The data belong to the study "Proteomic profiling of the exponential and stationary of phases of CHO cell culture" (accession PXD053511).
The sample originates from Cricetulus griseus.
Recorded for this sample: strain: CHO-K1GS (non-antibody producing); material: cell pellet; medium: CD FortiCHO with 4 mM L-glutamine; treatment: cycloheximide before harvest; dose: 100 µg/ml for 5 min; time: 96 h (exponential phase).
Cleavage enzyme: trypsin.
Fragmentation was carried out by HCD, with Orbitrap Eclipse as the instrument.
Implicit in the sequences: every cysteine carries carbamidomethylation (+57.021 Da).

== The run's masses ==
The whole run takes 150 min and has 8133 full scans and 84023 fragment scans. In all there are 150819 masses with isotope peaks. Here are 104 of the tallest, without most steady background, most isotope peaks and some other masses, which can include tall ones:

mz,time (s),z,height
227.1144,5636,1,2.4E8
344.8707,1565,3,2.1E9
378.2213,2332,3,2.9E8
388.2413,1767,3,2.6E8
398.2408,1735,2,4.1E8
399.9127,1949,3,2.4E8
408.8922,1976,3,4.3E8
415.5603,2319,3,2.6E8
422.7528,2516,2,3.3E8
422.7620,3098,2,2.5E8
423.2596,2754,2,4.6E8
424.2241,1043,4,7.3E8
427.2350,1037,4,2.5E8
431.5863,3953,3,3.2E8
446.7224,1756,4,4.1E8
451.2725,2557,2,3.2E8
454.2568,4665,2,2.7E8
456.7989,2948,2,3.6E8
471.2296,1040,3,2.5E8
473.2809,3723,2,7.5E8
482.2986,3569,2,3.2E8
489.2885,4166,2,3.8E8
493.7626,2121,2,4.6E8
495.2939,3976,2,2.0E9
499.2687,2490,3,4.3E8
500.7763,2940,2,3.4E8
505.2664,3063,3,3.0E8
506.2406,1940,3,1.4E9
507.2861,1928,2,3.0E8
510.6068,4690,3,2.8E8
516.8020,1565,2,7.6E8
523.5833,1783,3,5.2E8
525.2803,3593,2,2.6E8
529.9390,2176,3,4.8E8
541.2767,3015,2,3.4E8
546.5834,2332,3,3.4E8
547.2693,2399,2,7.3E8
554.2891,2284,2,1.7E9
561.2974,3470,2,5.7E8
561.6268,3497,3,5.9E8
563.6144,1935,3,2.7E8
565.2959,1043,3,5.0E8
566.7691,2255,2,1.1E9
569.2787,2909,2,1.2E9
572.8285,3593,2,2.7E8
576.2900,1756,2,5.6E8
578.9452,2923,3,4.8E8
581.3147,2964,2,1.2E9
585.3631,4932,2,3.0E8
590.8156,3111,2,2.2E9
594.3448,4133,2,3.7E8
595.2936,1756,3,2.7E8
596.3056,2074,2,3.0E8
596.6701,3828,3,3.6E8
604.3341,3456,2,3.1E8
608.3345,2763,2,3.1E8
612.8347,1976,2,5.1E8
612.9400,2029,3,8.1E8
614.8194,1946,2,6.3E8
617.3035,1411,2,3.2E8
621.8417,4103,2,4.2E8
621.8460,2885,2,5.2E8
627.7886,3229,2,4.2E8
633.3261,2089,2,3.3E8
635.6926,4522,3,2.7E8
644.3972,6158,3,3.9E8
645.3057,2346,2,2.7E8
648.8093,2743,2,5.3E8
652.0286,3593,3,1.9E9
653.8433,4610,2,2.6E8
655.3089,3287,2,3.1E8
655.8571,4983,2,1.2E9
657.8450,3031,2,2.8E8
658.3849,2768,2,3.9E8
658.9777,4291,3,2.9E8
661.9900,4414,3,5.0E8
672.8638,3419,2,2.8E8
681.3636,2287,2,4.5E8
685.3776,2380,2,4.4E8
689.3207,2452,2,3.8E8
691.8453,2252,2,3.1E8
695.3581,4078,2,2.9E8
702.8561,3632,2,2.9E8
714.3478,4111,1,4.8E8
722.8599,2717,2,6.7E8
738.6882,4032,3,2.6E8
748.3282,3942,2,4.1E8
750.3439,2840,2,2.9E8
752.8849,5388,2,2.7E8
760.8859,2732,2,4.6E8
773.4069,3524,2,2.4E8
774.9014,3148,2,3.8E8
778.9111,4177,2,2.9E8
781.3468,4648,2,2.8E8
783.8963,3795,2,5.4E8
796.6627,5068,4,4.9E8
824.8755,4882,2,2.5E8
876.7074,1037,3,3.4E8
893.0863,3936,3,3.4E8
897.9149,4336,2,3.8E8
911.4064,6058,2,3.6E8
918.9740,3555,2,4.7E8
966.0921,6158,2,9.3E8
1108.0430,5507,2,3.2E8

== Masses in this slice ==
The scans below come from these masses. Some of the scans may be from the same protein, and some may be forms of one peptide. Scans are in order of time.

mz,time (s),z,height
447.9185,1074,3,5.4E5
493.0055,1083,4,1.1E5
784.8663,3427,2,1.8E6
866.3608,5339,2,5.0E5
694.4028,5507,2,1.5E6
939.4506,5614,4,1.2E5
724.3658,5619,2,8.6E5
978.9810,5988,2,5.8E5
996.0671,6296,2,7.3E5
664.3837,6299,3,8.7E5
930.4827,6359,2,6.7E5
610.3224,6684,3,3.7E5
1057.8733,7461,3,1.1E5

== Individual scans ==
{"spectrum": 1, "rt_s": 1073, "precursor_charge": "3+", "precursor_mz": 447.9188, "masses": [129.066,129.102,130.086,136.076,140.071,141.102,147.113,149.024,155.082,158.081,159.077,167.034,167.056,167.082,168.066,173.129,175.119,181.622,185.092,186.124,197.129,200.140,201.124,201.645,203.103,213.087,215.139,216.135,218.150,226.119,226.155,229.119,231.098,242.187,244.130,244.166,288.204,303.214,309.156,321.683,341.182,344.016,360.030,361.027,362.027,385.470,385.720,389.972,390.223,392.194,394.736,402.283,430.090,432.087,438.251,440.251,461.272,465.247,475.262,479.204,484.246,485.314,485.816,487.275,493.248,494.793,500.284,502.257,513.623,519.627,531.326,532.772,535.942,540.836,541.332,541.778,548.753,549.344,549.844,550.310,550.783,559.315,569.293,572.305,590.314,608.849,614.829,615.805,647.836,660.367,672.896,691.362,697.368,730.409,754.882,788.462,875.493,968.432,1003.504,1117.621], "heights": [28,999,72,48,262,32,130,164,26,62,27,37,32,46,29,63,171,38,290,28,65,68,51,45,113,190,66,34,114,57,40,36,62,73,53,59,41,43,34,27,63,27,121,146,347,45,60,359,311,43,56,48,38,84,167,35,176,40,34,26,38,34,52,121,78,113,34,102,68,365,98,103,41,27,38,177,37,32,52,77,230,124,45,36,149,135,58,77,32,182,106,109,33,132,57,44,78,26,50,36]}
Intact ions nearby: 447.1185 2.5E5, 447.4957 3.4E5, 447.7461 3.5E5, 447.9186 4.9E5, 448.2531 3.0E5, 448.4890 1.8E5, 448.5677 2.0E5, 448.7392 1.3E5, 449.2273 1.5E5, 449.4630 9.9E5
Top hit: LKPPGGTTEGSVAK
Confidence: secure, 99%
From: E3 ubiquitin-protein ligase RNF213 (Rnf213, A0A9J7H2D3)
Identified fragments: 129.102 = y1-H2O; 130.086 = y1-NH3; 147.113 = y1; 200.140 = y2-H2O; 201.124 = y2-NH3; 218.150 = y2; 242.187 = b2; 461.272 = y5; 493.248 = y11-H2O 2+; 502.257 = y11 2+; 541.778 = y12-H2O 2+; 550.783 = y12 2+; 572.305 = y6-H2O; 590.314 = y6; 614.829 = y13 2+; 691.362 = y7; 1003.504 = y11

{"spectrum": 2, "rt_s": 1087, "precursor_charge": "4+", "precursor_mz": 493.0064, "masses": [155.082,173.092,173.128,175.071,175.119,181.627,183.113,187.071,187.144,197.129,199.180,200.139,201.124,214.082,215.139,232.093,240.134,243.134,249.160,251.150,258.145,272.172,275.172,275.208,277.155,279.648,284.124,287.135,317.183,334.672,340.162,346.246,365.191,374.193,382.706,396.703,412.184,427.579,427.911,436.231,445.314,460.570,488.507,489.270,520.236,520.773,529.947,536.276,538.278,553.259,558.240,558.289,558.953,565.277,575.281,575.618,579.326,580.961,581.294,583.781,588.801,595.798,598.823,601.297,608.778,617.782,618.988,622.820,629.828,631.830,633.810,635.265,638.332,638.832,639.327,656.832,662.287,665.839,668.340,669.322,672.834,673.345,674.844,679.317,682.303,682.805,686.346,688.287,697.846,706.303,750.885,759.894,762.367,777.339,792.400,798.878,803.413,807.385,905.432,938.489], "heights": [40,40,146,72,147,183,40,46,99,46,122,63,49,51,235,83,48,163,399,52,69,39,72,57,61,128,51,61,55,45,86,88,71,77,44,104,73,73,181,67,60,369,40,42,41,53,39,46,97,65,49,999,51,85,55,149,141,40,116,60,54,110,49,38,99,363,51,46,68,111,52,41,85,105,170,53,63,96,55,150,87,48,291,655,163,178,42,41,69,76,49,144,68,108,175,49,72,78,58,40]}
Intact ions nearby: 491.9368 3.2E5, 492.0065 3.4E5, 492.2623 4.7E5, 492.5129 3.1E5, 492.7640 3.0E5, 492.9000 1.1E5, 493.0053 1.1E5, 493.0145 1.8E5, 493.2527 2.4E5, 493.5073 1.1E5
Top hit: YLSSGIATTHCAKPPTHK
Confidence: secure, 99%
From: StAR-related lipid transfer protein 3 (Stard3, A0A9J7JWX3)
Identified fragments: 249.160 = a2; 277.155 = b2; 488.507 = precursor-H2O 4+; 538.278 = y9 2+; 579.326 = y5; 588.801 = y10 2+; 639.327 = y11 2+; 665.839 = y12-H2O 2+; 674.844 = y12 2+; 750.885 = y14-H2O 2+; 759.894 = y14 2+; 803.413 = y15 2+; 938.489 = y8
Likely co-fragmented peptide: LEEAEKAADESER, 3+, precursor 492.90. Ions: 175.119 = y1; 243.134 = b2; 520.236 = y4; 635.265 = y5; 706.303 = y6; 777.339 = y7; 905.432 = y8

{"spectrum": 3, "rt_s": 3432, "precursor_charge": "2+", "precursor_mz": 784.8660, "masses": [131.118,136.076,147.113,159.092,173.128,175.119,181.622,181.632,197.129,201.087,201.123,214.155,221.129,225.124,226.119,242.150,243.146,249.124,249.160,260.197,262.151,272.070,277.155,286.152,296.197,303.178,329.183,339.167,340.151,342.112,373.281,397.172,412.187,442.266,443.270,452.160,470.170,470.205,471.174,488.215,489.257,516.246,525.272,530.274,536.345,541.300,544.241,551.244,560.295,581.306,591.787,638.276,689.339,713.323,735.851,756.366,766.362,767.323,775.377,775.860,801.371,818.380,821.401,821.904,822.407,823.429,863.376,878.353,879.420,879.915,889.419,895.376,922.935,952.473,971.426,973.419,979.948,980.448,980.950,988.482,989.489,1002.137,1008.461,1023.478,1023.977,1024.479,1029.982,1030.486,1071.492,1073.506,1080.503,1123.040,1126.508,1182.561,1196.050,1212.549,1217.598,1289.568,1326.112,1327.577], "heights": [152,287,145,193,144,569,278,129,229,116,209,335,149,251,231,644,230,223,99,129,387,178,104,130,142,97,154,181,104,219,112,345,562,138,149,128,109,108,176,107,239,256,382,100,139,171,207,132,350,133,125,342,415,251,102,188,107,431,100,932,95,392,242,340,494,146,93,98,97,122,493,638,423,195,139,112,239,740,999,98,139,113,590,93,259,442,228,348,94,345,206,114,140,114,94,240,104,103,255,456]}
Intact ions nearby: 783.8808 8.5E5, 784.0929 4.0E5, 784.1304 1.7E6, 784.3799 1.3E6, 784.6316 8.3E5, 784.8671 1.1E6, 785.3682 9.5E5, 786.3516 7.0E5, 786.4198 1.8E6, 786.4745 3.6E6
Top hit: QLDGFLQESSSDSR
Confidence: secure, 99%
From: E3 ubiquitin-protein ligase RNF213 (Rnf213, A0A9J7H2D3)
Identified fragments: 175.119 = y1; 214.155 = a2; 225.124 = b2-NH3; 242.150 = b2; 262.151 = y2; 329.183 = a3; 339.167 = b3-H2O; 340.151 = b3-NH3; 397.172 = b4-NH3; 544.241 = b5-NH3; 551.244 = y5; 638.276 = y6; 767.323 = y7; 775.860 = precursor-H2O 2+; 878.353 = y8-NH3; 895.376 = y8; 1008.461 = y9; 1212.549 = y11; 1289.568 = b12-H2O; 1327.577 = y12

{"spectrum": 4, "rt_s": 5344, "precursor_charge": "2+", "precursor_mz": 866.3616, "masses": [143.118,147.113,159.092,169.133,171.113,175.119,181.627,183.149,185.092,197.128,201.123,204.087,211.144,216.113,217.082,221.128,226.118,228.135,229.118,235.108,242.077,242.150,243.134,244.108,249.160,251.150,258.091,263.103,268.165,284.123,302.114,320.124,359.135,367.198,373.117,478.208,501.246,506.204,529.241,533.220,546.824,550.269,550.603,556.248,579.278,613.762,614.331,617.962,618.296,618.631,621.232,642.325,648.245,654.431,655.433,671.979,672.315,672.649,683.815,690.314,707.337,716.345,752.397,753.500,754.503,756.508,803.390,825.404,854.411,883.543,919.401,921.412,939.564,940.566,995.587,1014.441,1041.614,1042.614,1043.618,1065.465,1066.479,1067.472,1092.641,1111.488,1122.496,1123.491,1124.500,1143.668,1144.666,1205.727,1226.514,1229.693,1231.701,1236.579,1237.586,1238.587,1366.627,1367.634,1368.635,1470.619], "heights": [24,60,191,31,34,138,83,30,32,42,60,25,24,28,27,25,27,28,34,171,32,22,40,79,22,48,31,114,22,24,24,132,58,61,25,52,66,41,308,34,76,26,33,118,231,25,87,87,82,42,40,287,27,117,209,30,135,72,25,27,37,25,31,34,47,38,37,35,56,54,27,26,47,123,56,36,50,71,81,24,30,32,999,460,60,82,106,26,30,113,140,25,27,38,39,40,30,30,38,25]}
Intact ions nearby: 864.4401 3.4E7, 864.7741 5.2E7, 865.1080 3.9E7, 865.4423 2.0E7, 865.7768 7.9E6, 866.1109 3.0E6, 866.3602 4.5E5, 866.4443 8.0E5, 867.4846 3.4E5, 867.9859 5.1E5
Top hit: DFGWDPCFQPDGYK
Confidence: secure, 99%
From: Inosine triphosphate pyrophosphatase (Itpa, A0A9J7G5M3)
Identified fragments: 147.113 = y1; 159.092 = W immonium; 235.108 = a2; 263.103 = b2; 302.114 = b3-H2O; 320.124 = b3; 359.135 = int. GWD; 367.198 = y3; 373.117 = int. DPC; 478.208 = a4; 506.204 = b4; 533.220 = int. PCFQ; 556.248 = y9 2+; 579.278 = y5; 613.762 = y10 2+; 621.232 = b5; 690.314 = y6-NH3; 707.337 = y6; 854.411 = y7; 1014.441 = y8; 1111.488 = y9; 1226.514 = y10

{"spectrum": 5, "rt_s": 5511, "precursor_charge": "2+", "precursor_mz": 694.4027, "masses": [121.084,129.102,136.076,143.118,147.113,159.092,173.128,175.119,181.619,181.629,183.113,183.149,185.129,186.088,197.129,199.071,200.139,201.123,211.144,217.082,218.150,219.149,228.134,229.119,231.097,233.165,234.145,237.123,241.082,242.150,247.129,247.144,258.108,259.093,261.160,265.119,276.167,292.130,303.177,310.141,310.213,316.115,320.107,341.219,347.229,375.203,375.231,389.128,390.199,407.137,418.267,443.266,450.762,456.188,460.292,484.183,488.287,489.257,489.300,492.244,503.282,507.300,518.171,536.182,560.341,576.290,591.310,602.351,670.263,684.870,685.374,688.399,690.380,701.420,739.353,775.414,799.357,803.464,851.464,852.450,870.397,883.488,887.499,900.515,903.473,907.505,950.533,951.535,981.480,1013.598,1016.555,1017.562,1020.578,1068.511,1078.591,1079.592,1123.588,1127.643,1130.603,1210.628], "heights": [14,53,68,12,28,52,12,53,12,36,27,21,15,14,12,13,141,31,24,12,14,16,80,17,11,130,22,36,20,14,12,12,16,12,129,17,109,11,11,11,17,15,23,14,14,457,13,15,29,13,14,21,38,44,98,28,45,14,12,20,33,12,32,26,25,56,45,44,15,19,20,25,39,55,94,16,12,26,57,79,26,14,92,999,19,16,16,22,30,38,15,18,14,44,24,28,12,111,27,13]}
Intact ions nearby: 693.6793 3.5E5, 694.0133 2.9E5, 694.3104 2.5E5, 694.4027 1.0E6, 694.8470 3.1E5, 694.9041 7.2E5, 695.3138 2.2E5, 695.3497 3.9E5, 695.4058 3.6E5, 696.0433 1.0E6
Top hit: FLNIPLVVTDTR
Confidence: secure, 99%
From: E3 ubiquitin-protein ligase RNF213 (Rnf213, A0A9J7H2D3)
Identified fragments: 173.128 = int. VT-CO; 175.119 = y1; 183.113 = int. VT-H2O; 183.149 = int. IP-CO; 199.071 = int. TD-H2O; 200.139 = int. LN-CO; 201.123 = int. VT; 211.144 = int. IP; 217.082 = int. TD; 228.134 = int. LN; 233.165 = a2; 261.160 = b2; 276.167 = y2; 310.213 = int. PLV; 341.219 = int. LNI; 375.203 = b3; 450.762 = y8 2+; 460.292 = a4; 488.287 = b4; 492.244 = y4; 507.300 = y9 2+; 591.310 = y5; 690.380 = y6; 803.464 = y7; 883.488 = y8-NH3; 900.515 = y8; 1013.598 = y9; 1127.643 = y10
Likely co-fragmented peptide: EEGWWVVIGDAK, 2+, precursor 694.85. Ions: 147.113 = y1; 218.150 = y2; 259.093 = b2; 316.115 = b3; 390.199 = y4; 503.282 = y5; 602.351 = y6; 701.420 = y7; 887.499 = y8; 1130.603 = y10

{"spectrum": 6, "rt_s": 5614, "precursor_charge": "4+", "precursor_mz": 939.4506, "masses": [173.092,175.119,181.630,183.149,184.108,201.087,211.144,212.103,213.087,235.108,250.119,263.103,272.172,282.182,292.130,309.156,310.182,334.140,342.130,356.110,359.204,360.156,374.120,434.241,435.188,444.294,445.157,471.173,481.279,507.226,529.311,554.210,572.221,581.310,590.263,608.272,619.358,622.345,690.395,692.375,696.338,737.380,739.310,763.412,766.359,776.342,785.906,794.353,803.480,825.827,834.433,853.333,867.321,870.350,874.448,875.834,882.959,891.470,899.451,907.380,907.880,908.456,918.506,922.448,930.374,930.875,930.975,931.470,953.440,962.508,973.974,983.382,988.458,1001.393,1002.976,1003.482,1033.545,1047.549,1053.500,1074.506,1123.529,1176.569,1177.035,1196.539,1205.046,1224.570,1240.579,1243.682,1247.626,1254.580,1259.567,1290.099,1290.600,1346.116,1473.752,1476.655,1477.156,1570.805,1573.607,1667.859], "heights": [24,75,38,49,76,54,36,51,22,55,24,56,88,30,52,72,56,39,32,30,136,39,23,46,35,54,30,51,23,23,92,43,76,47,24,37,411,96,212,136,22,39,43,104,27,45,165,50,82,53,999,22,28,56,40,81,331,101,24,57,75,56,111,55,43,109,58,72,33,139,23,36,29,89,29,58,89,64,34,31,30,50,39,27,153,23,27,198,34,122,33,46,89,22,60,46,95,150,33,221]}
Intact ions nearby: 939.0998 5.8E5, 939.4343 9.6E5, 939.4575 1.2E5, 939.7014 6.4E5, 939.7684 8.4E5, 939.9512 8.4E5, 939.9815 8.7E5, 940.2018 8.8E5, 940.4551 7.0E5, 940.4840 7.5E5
Top hit: DFATPSLHTSDQSPGNHLVTMDGVAEEDLAPFSLR
Confidence: probable, 90%
From: E3 ubiquitin-protein ligase RNF213 (Rnf213, A0A9J7H2D3)
Identified fragments: 175.119 = y1; 235.108 = a2; 263.103 = b2; 282.182 = int. LAP; 310.182 = y5 2+; 334.140 = b3; 356.110 = int. EED-H2O; 374.120 = int. EED; 435.188 = b4; 445.157 = int. AEED; 619.358 = y5; 690.395 = y6; 803.480 = y7; 918.506 = y8; 953.440 = b18 2+; 1002.976 = b19 2+; 1003.482 = b19 2+ isotope; 1047.549 = y9; 1053.500 = b20 2+; 1196.539 = b23-NH3 2+; 1205.046 = b23 2+; 1247.626 = y11; 1254.580 = b24 2+; 1290.099 = b25 2+; 1290.600 = b25 2+ isotope; 1346.116 = b26-NH3 2+; 1476.655 = b28 2+; 1477.156 = b28 2+ isotope
Likely co-fragmented peptide: SSLCQYMMPDEETPLAAQAYGLSPR, 3+, precursor 939.10. Ions: 272.172 = y2; 359.204 = y3; 529.311 = y5; 692.375 = y6; 739.310 = b6; 763.412 = y7; 870.350 = b7; 891.470 = y8; 962.508 = y9; 1001.393 = b8; 1033.545 = y10; 1243.682 = y12

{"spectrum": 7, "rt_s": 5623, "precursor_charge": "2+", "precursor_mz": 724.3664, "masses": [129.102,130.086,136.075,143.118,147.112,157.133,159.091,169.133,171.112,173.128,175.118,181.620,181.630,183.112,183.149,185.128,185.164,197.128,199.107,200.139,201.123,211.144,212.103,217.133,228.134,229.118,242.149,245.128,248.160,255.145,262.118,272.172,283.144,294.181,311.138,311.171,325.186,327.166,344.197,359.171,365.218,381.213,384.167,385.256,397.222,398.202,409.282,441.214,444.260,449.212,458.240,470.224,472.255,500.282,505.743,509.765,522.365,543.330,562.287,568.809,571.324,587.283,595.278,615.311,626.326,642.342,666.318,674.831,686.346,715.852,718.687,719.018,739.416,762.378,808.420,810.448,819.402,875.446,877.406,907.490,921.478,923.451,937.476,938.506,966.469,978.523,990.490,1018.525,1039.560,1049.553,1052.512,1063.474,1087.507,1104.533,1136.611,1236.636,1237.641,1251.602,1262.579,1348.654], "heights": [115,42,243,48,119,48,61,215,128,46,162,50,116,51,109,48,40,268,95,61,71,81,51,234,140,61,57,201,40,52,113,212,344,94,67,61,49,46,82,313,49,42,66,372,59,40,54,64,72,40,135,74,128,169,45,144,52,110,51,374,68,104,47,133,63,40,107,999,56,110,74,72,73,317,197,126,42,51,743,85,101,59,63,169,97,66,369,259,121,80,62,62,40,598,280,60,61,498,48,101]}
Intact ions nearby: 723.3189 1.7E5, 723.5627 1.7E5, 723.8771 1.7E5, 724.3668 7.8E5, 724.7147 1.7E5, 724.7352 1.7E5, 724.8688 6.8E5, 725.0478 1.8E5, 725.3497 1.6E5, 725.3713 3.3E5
Top hit: VPFNIDFDDLPR
Confidence: secure, 99%
From: E3 ubiquitin-protein ligase RNF213 (Rnf213, A0A9J7H2D3)
Identified fragments: 169.133 = a2; 175.118 = y1; 183.149 = int. LP-CO; 197.128 = b2; 200.139 = int. NI-CO; 201.123 = int. ID-CO; 211.144 = int. LP; 217.133 = int. PF-CO; 228.134 = int. NI; 229.118 = int. ID; 245.128 = int. PF; 255.145 = y2-NH3; 262.118 = int. FN; 272.172 = y2; 344.197 = b3; 359.171 = int. PFN; 385.256 = y3; 441.214 = b4-NH3; 458.240 = b4; 472.255 = int. PFNI; 500.282 = y4; 543.330 = a5; 571.324 = b5; 587.283 = int. PFNID; 615.311 = y5; 666.318 = y11-NH3 2+; 674.831 = y11 2+; 686.346 = b6; 715.852 = precursor-NH3 2+; 762.378 = y6; 877.406 = y7; 990.490 = y8; 1063.474 = b9; 1087.507 = y9-NH3; 1104.533 = y9; 1251.602 = y10; 1348.654 = y11

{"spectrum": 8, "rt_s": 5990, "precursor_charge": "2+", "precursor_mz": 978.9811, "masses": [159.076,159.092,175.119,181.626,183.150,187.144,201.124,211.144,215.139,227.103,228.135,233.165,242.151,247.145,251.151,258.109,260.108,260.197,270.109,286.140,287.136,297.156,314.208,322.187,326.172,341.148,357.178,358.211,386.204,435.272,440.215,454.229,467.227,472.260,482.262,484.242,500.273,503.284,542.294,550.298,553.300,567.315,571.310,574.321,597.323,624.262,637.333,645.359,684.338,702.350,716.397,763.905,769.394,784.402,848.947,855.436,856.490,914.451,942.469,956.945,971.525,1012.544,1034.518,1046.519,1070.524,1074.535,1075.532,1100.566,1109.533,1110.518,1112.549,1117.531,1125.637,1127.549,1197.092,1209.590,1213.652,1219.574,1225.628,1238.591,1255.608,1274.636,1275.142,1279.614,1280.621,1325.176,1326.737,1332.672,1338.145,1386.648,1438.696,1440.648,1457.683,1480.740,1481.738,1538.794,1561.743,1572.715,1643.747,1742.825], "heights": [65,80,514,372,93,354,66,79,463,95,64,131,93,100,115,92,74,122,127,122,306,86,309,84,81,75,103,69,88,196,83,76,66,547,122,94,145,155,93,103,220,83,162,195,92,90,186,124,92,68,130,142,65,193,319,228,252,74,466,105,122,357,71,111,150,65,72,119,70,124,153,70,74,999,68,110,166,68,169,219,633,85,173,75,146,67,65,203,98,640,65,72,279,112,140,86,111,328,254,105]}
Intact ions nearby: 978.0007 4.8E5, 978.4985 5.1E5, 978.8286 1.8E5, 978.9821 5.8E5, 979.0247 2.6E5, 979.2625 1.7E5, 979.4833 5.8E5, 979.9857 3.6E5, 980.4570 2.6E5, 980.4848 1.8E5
Top hit: TIVADAMQGQSAFSDLFR
Confidence: secure, 99%
From: E3 ubiquitin-protein ligase RNF213 (Rnf213, A0A9J7H2D3)
Identified fragments: 159.076 = int. SA; 175.119 = y1; 187.144 = a2; 215.139 = b2; 258.109 = int. ADA; 260.108 = int. MQ; 286.140 = int. VAD; 287.136 = int. QSA; 314.208 = b3; 322.187 = y2; 357.178 = int. VADA; 435.272 = y3; 482.262 = b5-H2O; 500.273 = b5; 550.298 = y4; 553.300 = b6-H2O; 571.310 = b6; 637.333 = y5; 684.338 = b7-H2O; 702.350 = b7; 784.402 = y6; 855.436 = y7; 942.469 = y8; 1070.524 = y9; 1109.533 = y10-H2O; 1110.518 = y10-NH3; 1127.549 = y10; 1238.591 = y11-NH3; 1255.608 = y11; 1386.648 = y12; 1440.648 = y13-NH3; 1457.683 = y13; 1572.715 = y14; 1643.747 = y15; 1742.825 = y16
Likely co-fragmented peptide: IFPGDTILETGEVIPPMK, 2+, precursor 979.02. Ions: 358.211 = b3; 472.260 = y4; 971.525 = y9; 1100.566 = y10; 1213.652 = y11; 1326.737 = y12

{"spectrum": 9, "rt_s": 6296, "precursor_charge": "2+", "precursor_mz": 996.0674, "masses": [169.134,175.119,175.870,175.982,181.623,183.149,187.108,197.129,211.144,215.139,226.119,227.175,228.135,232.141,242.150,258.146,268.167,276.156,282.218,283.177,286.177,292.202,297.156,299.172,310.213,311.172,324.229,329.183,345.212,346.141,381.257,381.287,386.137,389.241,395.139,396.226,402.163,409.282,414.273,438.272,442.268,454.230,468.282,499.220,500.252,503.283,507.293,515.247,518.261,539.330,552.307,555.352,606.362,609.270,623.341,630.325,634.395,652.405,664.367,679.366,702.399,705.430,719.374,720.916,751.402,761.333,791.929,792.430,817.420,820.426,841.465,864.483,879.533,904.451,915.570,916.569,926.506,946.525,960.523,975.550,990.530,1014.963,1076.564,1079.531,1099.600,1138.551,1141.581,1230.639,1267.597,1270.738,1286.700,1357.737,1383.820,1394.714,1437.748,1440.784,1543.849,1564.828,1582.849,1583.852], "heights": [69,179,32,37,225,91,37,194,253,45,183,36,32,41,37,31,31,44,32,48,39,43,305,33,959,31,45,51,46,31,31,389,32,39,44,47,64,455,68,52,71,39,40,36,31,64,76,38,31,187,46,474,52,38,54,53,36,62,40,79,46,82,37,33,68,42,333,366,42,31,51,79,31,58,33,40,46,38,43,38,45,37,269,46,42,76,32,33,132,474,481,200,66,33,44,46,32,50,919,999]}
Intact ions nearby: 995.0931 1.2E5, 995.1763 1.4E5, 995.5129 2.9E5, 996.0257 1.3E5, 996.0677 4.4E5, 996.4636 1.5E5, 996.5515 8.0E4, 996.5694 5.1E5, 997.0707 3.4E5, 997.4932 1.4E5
Top hit: VPLVPQAPLPDIQAYLEK
Confidence: secure, 99%
From: E3 ubiquitin-protein ligase RNF213 (Rnf213, A0A9J7H2D3)
Identified fragments: 169.134 = a2; 183.149 = int. PL-CO; 197.129 = b2; 211.144 = int. PL; 226.119 = int. PQ; 242.150 = int. IQ; 258.146 = y2-H2O; 276.156 = y2; 282.218 = a3; 292.202 = b3-H2O; 297.156 = int. PQA; 310.213 = b3; 381.287 = a4; 389.241 = y3; 396.226 = int. VPQA; 409.282 = b4; 438.272 = int. LVPQ; 454.230 = int. PDIQ; 507.293 = int. PQAPL; 552.307 = y4; 606.362 = int. PLVPQA; 623.341 = y5; 634.395 = b6; 664.367 = int. PLPDIQ; 679.366 = y12 2+; 705.430 = b7; 751.402 = y6; 791.929 = y14 2+; 792.430 = y14 2+ isotope; 841.465 = y15 2+; 864.483 = y7; 915.570 = b9; 946.525 = y17 2+; 1076.564 = y9; 1286.700 = y11; 1357.737 = y12; 1564.828 = y14-H2O; 1582.849 = y14; 1583.852 = y14 isotope

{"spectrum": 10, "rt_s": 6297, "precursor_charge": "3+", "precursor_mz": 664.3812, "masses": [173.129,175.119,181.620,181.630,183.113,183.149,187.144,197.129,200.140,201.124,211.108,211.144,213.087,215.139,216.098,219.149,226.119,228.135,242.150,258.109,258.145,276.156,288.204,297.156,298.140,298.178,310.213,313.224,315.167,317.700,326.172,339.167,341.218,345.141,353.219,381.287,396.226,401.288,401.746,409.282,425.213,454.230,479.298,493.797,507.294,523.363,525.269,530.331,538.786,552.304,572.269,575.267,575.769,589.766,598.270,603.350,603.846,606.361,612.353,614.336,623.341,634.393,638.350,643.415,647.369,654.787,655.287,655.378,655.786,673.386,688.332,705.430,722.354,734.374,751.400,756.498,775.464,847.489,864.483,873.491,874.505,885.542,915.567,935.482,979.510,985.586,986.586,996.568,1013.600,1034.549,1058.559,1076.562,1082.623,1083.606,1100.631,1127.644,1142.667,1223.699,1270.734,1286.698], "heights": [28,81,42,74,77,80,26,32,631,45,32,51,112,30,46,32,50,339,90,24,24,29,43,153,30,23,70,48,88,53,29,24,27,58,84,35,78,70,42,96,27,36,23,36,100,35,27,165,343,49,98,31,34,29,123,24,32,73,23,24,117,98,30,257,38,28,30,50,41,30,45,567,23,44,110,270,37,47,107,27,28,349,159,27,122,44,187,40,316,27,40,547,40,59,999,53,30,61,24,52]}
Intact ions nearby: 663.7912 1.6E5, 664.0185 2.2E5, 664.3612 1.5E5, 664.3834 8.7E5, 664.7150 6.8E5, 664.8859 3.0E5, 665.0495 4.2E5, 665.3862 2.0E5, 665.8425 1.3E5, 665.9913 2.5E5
Same neutral mass as scan 9, in a different charge state and at about the same time. The peaks in common include scan 9's b9, y2, y4, y5, y6, y7, y9 and y11.
Top hit: VPLVPQAPLPDIQAYLEK
Confidence: secure, 99%
From: E3 ubiquitin-protein ligase RNF213 (Rnf213, A0A9J7H2D3)
Identified fragments: 197.129 = b2; 258.145 = y2-H2O; 276.156 = y2; 297.156 = int. PQA; 310.213 = b3; 326.172 = int. LPD; 381.287 = a4; 396.226 = int. VPQA; 409.282 = b4; 454.230 = int. PDIQ; 507.294 = int. PQAPL; 525.269 = int. PDIQA; 538.786 = y9 2+; 552.304 = y4; 606.361 = int. PLVPQA; 623.341 = y5; 634.393 = b6; 688.332 = int. PDIQAY; 705.430 = b7; 734.374 = y6-NH3; 751.400 = y6; 864.483 = y7; 915.567 = b9; 979.510 = y8; 1058.559 = y9-H2O; 1076.562 = y9; 1127.644 = b11; 1223.699 = b12-NH3; 1286.698 = y11

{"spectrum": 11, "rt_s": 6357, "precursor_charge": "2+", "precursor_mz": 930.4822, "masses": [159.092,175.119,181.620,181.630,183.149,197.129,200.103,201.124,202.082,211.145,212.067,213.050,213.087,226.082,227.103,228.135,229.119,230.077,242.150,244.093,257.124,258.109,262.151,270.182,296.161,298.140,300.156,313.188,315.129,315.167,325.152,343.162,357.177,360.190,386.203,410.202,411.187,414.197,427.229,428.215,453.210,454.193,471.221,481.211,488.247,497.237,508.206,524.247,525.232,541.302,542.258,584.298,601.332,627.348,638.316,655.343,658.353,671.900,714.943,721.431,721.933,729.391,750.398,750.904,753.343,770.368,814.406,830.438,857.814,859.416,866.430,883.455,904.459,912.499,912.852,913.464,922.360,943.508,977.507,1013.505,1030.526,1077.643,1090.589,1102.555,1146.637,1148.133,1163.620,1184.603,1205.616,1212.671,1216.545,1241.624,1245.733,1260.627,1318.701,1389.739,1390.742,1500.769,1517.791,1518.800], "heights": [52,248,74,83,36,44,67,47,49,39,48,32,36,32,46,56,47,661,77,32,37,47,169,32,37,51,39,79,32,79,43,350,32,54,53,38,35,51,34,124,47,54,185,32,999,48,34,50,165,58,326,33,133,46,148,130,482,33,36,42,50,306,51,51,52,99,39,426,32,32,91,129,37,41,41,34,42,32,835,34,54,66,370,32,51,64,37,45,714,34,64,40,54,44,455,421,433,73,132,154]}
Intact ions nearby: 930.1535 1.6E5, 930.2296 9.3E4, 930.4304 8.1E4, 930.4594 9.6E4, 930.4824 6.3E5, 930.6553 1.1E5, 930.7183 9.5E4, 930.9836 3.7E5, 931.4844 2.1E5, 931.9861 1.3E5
Top hit: DNIQALDIFTAGLPESR
Confidence: secure, 99%
From: E3 ubiquitin-protein ligase RNF213 (Rnf213, A0A9J7H2D3)
Identified fragments: 175.119 = y1; 183.149 = int. LP-CO; 200.103 = int. QA; 201.124 = int. LD-CO; 202.082 = a2; 211.145 = int. LP; 212.067 = b2-H2O; 213.050 = b2-NH3; 227.103 = int. PE; 228.135 = int. NI; 229.119 = int. LD; 230.077 = b2; 242.150 = int. IQ; 262.151 = y2; 300.156 = int. ALD; 313.188 = int. IQA; 315.167 = a3; 325.152 = b3-H2O; 343.162 = b3; 427.229 = int. NIQA; 428.215 = int. QALD; 453.210 = b4-H2O; 454.193 = b4-NH3; 471.221 = b4; 488.247 = y4; 524.247 = b5-H2O; 525.232 = b5-NH3; 542.258 = b5; 601.332 = y5; 627.348 = a6; 638.316 = b6-NH3; 655.343 = b6; 658.353 = y6; 729.391 = y7; 750.398 = y14-H2O 2+; 750.904 = y14-H2O 2+ isotope; 753.343 = b7-NH3; 770.368 = b7; 830.438 = y8; 866.430 = b8-NH3; 883.455 = b8; 977.507 = y9; 1030.526 = b9; 1090.589 = y10; 1184.603 = b11-H2O; 1205.616 = y11; 1241.624 = b12-H2O; 1318.701 = y12; 1389.739 = y13; 1390.742 = y13 isotope; 1500.769 = y14-NH3; 1517.791 = y14; 1518.800 = y14 isotope

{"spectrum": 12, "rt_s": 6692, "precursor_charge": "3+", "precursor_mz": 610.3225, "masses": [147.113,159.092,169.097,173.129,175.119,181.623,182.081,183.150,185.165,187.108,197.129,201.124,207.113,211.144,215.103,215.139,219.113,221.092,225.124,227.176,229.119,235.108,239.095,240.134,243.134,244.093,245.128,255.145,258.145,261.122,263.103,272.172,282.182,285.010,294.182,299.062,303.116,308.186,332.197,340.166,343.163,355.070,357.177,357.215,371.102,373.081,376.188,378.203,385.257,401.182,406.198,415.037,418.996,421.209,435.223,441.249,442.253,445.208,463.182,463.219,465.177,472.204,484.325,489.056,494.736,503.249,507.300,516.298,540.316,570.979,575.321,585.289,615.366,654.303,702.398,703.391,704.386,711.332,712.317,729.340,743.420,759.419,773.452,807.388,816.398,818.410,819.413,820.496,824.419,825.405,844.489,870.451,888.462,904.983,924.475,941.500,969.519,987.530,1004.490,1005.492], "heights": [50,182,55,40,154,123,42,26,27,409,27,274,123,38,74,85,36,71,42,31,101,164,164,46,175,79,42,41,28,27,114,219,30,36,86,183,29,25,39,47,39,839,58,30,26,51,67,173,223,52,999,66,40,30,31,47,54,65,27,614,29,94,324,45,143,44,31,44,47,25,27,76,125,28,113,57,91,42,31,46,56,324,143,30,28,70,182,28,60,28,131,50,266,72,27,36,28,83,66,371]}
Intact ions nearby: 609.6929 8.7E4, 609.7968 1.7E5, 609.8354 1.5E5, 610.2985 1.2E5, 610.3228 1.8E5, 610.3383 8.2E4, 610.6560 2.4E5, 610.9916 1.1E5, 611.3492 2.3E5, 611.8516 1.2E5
Top hit: DLNELGSLVEGSMVIPR
Confidence: secure, 99%
From: E3 ubiquitin-protein ligase RNF213 (Rnf213, A0A9J7H2D3)
Identified fragments: 175.119 = y1; 201.124 = a2; 229.119 = b2; 240.134 = int. LGS-H2O; 255.145 = y2-NH3; 258.145 = int. LGS; 272.172 = y2; 308.186 = y5 2+; 343.163 = b3; 357.177 = int. LNE; 357.215 = int. GSLV; 385.257 = y3; 472.204 = b4; 484.325 = y4; 585.289 = b5; 615.366 = y5; 702.398 = y6; 711.332 = b7-H2O; 712.317 = b7-NH3; 729.340 = b7; 759.419 = y7; 824.419 = b8-H2O; 825.405 = b8-NH3; 870.451 = y8-H2O; 888.462 = y8; 924.475 = b9-NH3; 941.500 = b9; 969.519 = y9-H2O; 987.530 = y9
Likely co-fragmented peptide: DVWDYVFFK, 2+, precursor 609.80. Ions: 147.113 = y1; 215.103 = b2; 294.182 = y2; 401.182 = b3; 441.249 = y3; 540.316 = y4; 818.410 = y6; 1004.490 = y7

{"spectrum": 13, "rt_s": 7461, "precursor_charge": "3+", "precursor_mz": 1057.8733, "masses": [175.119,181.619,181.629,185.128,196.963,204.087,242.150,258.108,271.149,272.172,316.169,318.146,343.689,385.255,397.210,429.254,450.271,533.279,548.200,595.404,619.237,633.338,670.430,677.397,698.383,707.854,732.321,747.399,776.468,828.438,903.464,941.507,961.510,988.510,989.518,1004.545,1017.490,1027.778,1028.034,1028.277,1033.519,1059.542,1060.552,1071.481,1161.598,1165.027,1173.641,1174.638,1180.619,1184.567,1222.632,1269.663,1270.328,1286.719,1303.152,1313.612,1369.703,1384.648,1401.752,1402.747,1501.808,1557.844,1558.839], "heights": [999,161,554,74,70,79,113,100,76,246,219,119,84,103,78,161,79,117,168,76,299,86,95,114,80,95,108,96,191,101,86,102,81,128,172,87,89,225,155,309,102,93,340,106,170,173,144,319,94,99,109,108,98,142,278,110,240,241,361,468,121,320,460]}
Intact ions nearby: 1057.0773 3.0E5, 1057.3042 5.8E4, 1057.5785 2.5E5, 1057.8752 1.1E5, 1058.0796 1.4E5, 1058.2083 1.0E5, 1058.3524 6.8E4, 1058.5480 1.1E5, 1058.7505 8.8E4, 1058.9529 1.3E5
Top hit: unknown

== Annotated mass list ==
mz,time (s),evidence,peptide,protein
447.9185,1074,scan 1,LKPPGGTTEGSVAK,Rnf213
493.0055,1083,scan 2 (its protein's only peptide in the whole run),YLSSGIATTHCAKPPTHK,Stard3 (rests on one peptide)
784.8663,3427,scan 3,QLDGFLQESSSDSR,Rnf213
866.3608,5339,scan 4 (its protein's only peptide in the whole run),DFGWDPCFQPDGYK,Itpa (rests on one peptide)
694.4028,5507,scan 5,FLNIPLVVTDTR,Rnf213
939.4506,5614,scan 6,DFATPSLHTSDQSPGNHLVTMDGVAEEDLAPFSLR,Rnf213
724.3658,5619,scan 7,VPFNIDFDDLPR,Rnf213
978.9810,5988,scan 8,TIVADAMQGQSAFSDLFR,Rnf213
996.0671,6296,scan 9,VPLVPQAPLPDIQAYLEK,Rnf213
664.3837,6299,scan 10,VPLVPQAPLPDIQAYLEK,Rnf213
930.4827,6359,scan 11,DNIQALDIFTAGLPESR,Rnf213
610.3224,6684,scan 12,DLNELGSLVEGSMVIPR,Rnf213
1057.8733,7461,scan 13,unlabelled,-

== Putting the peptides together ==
- Scans 1, 3, 5, 6, 7, 8, 9, 10, 11 and 12: 9 peptides of E3 ubiquitin-protein ligase RNF213 (Rnf213, A0A9J7H2D3). These scans cover residues 452-468, 911-924, 1972-1989, 2285-2319, 2383-2394, 2685-2698, 2805-2822, 3016-3032 and 3686-3697 of its 5214 residues.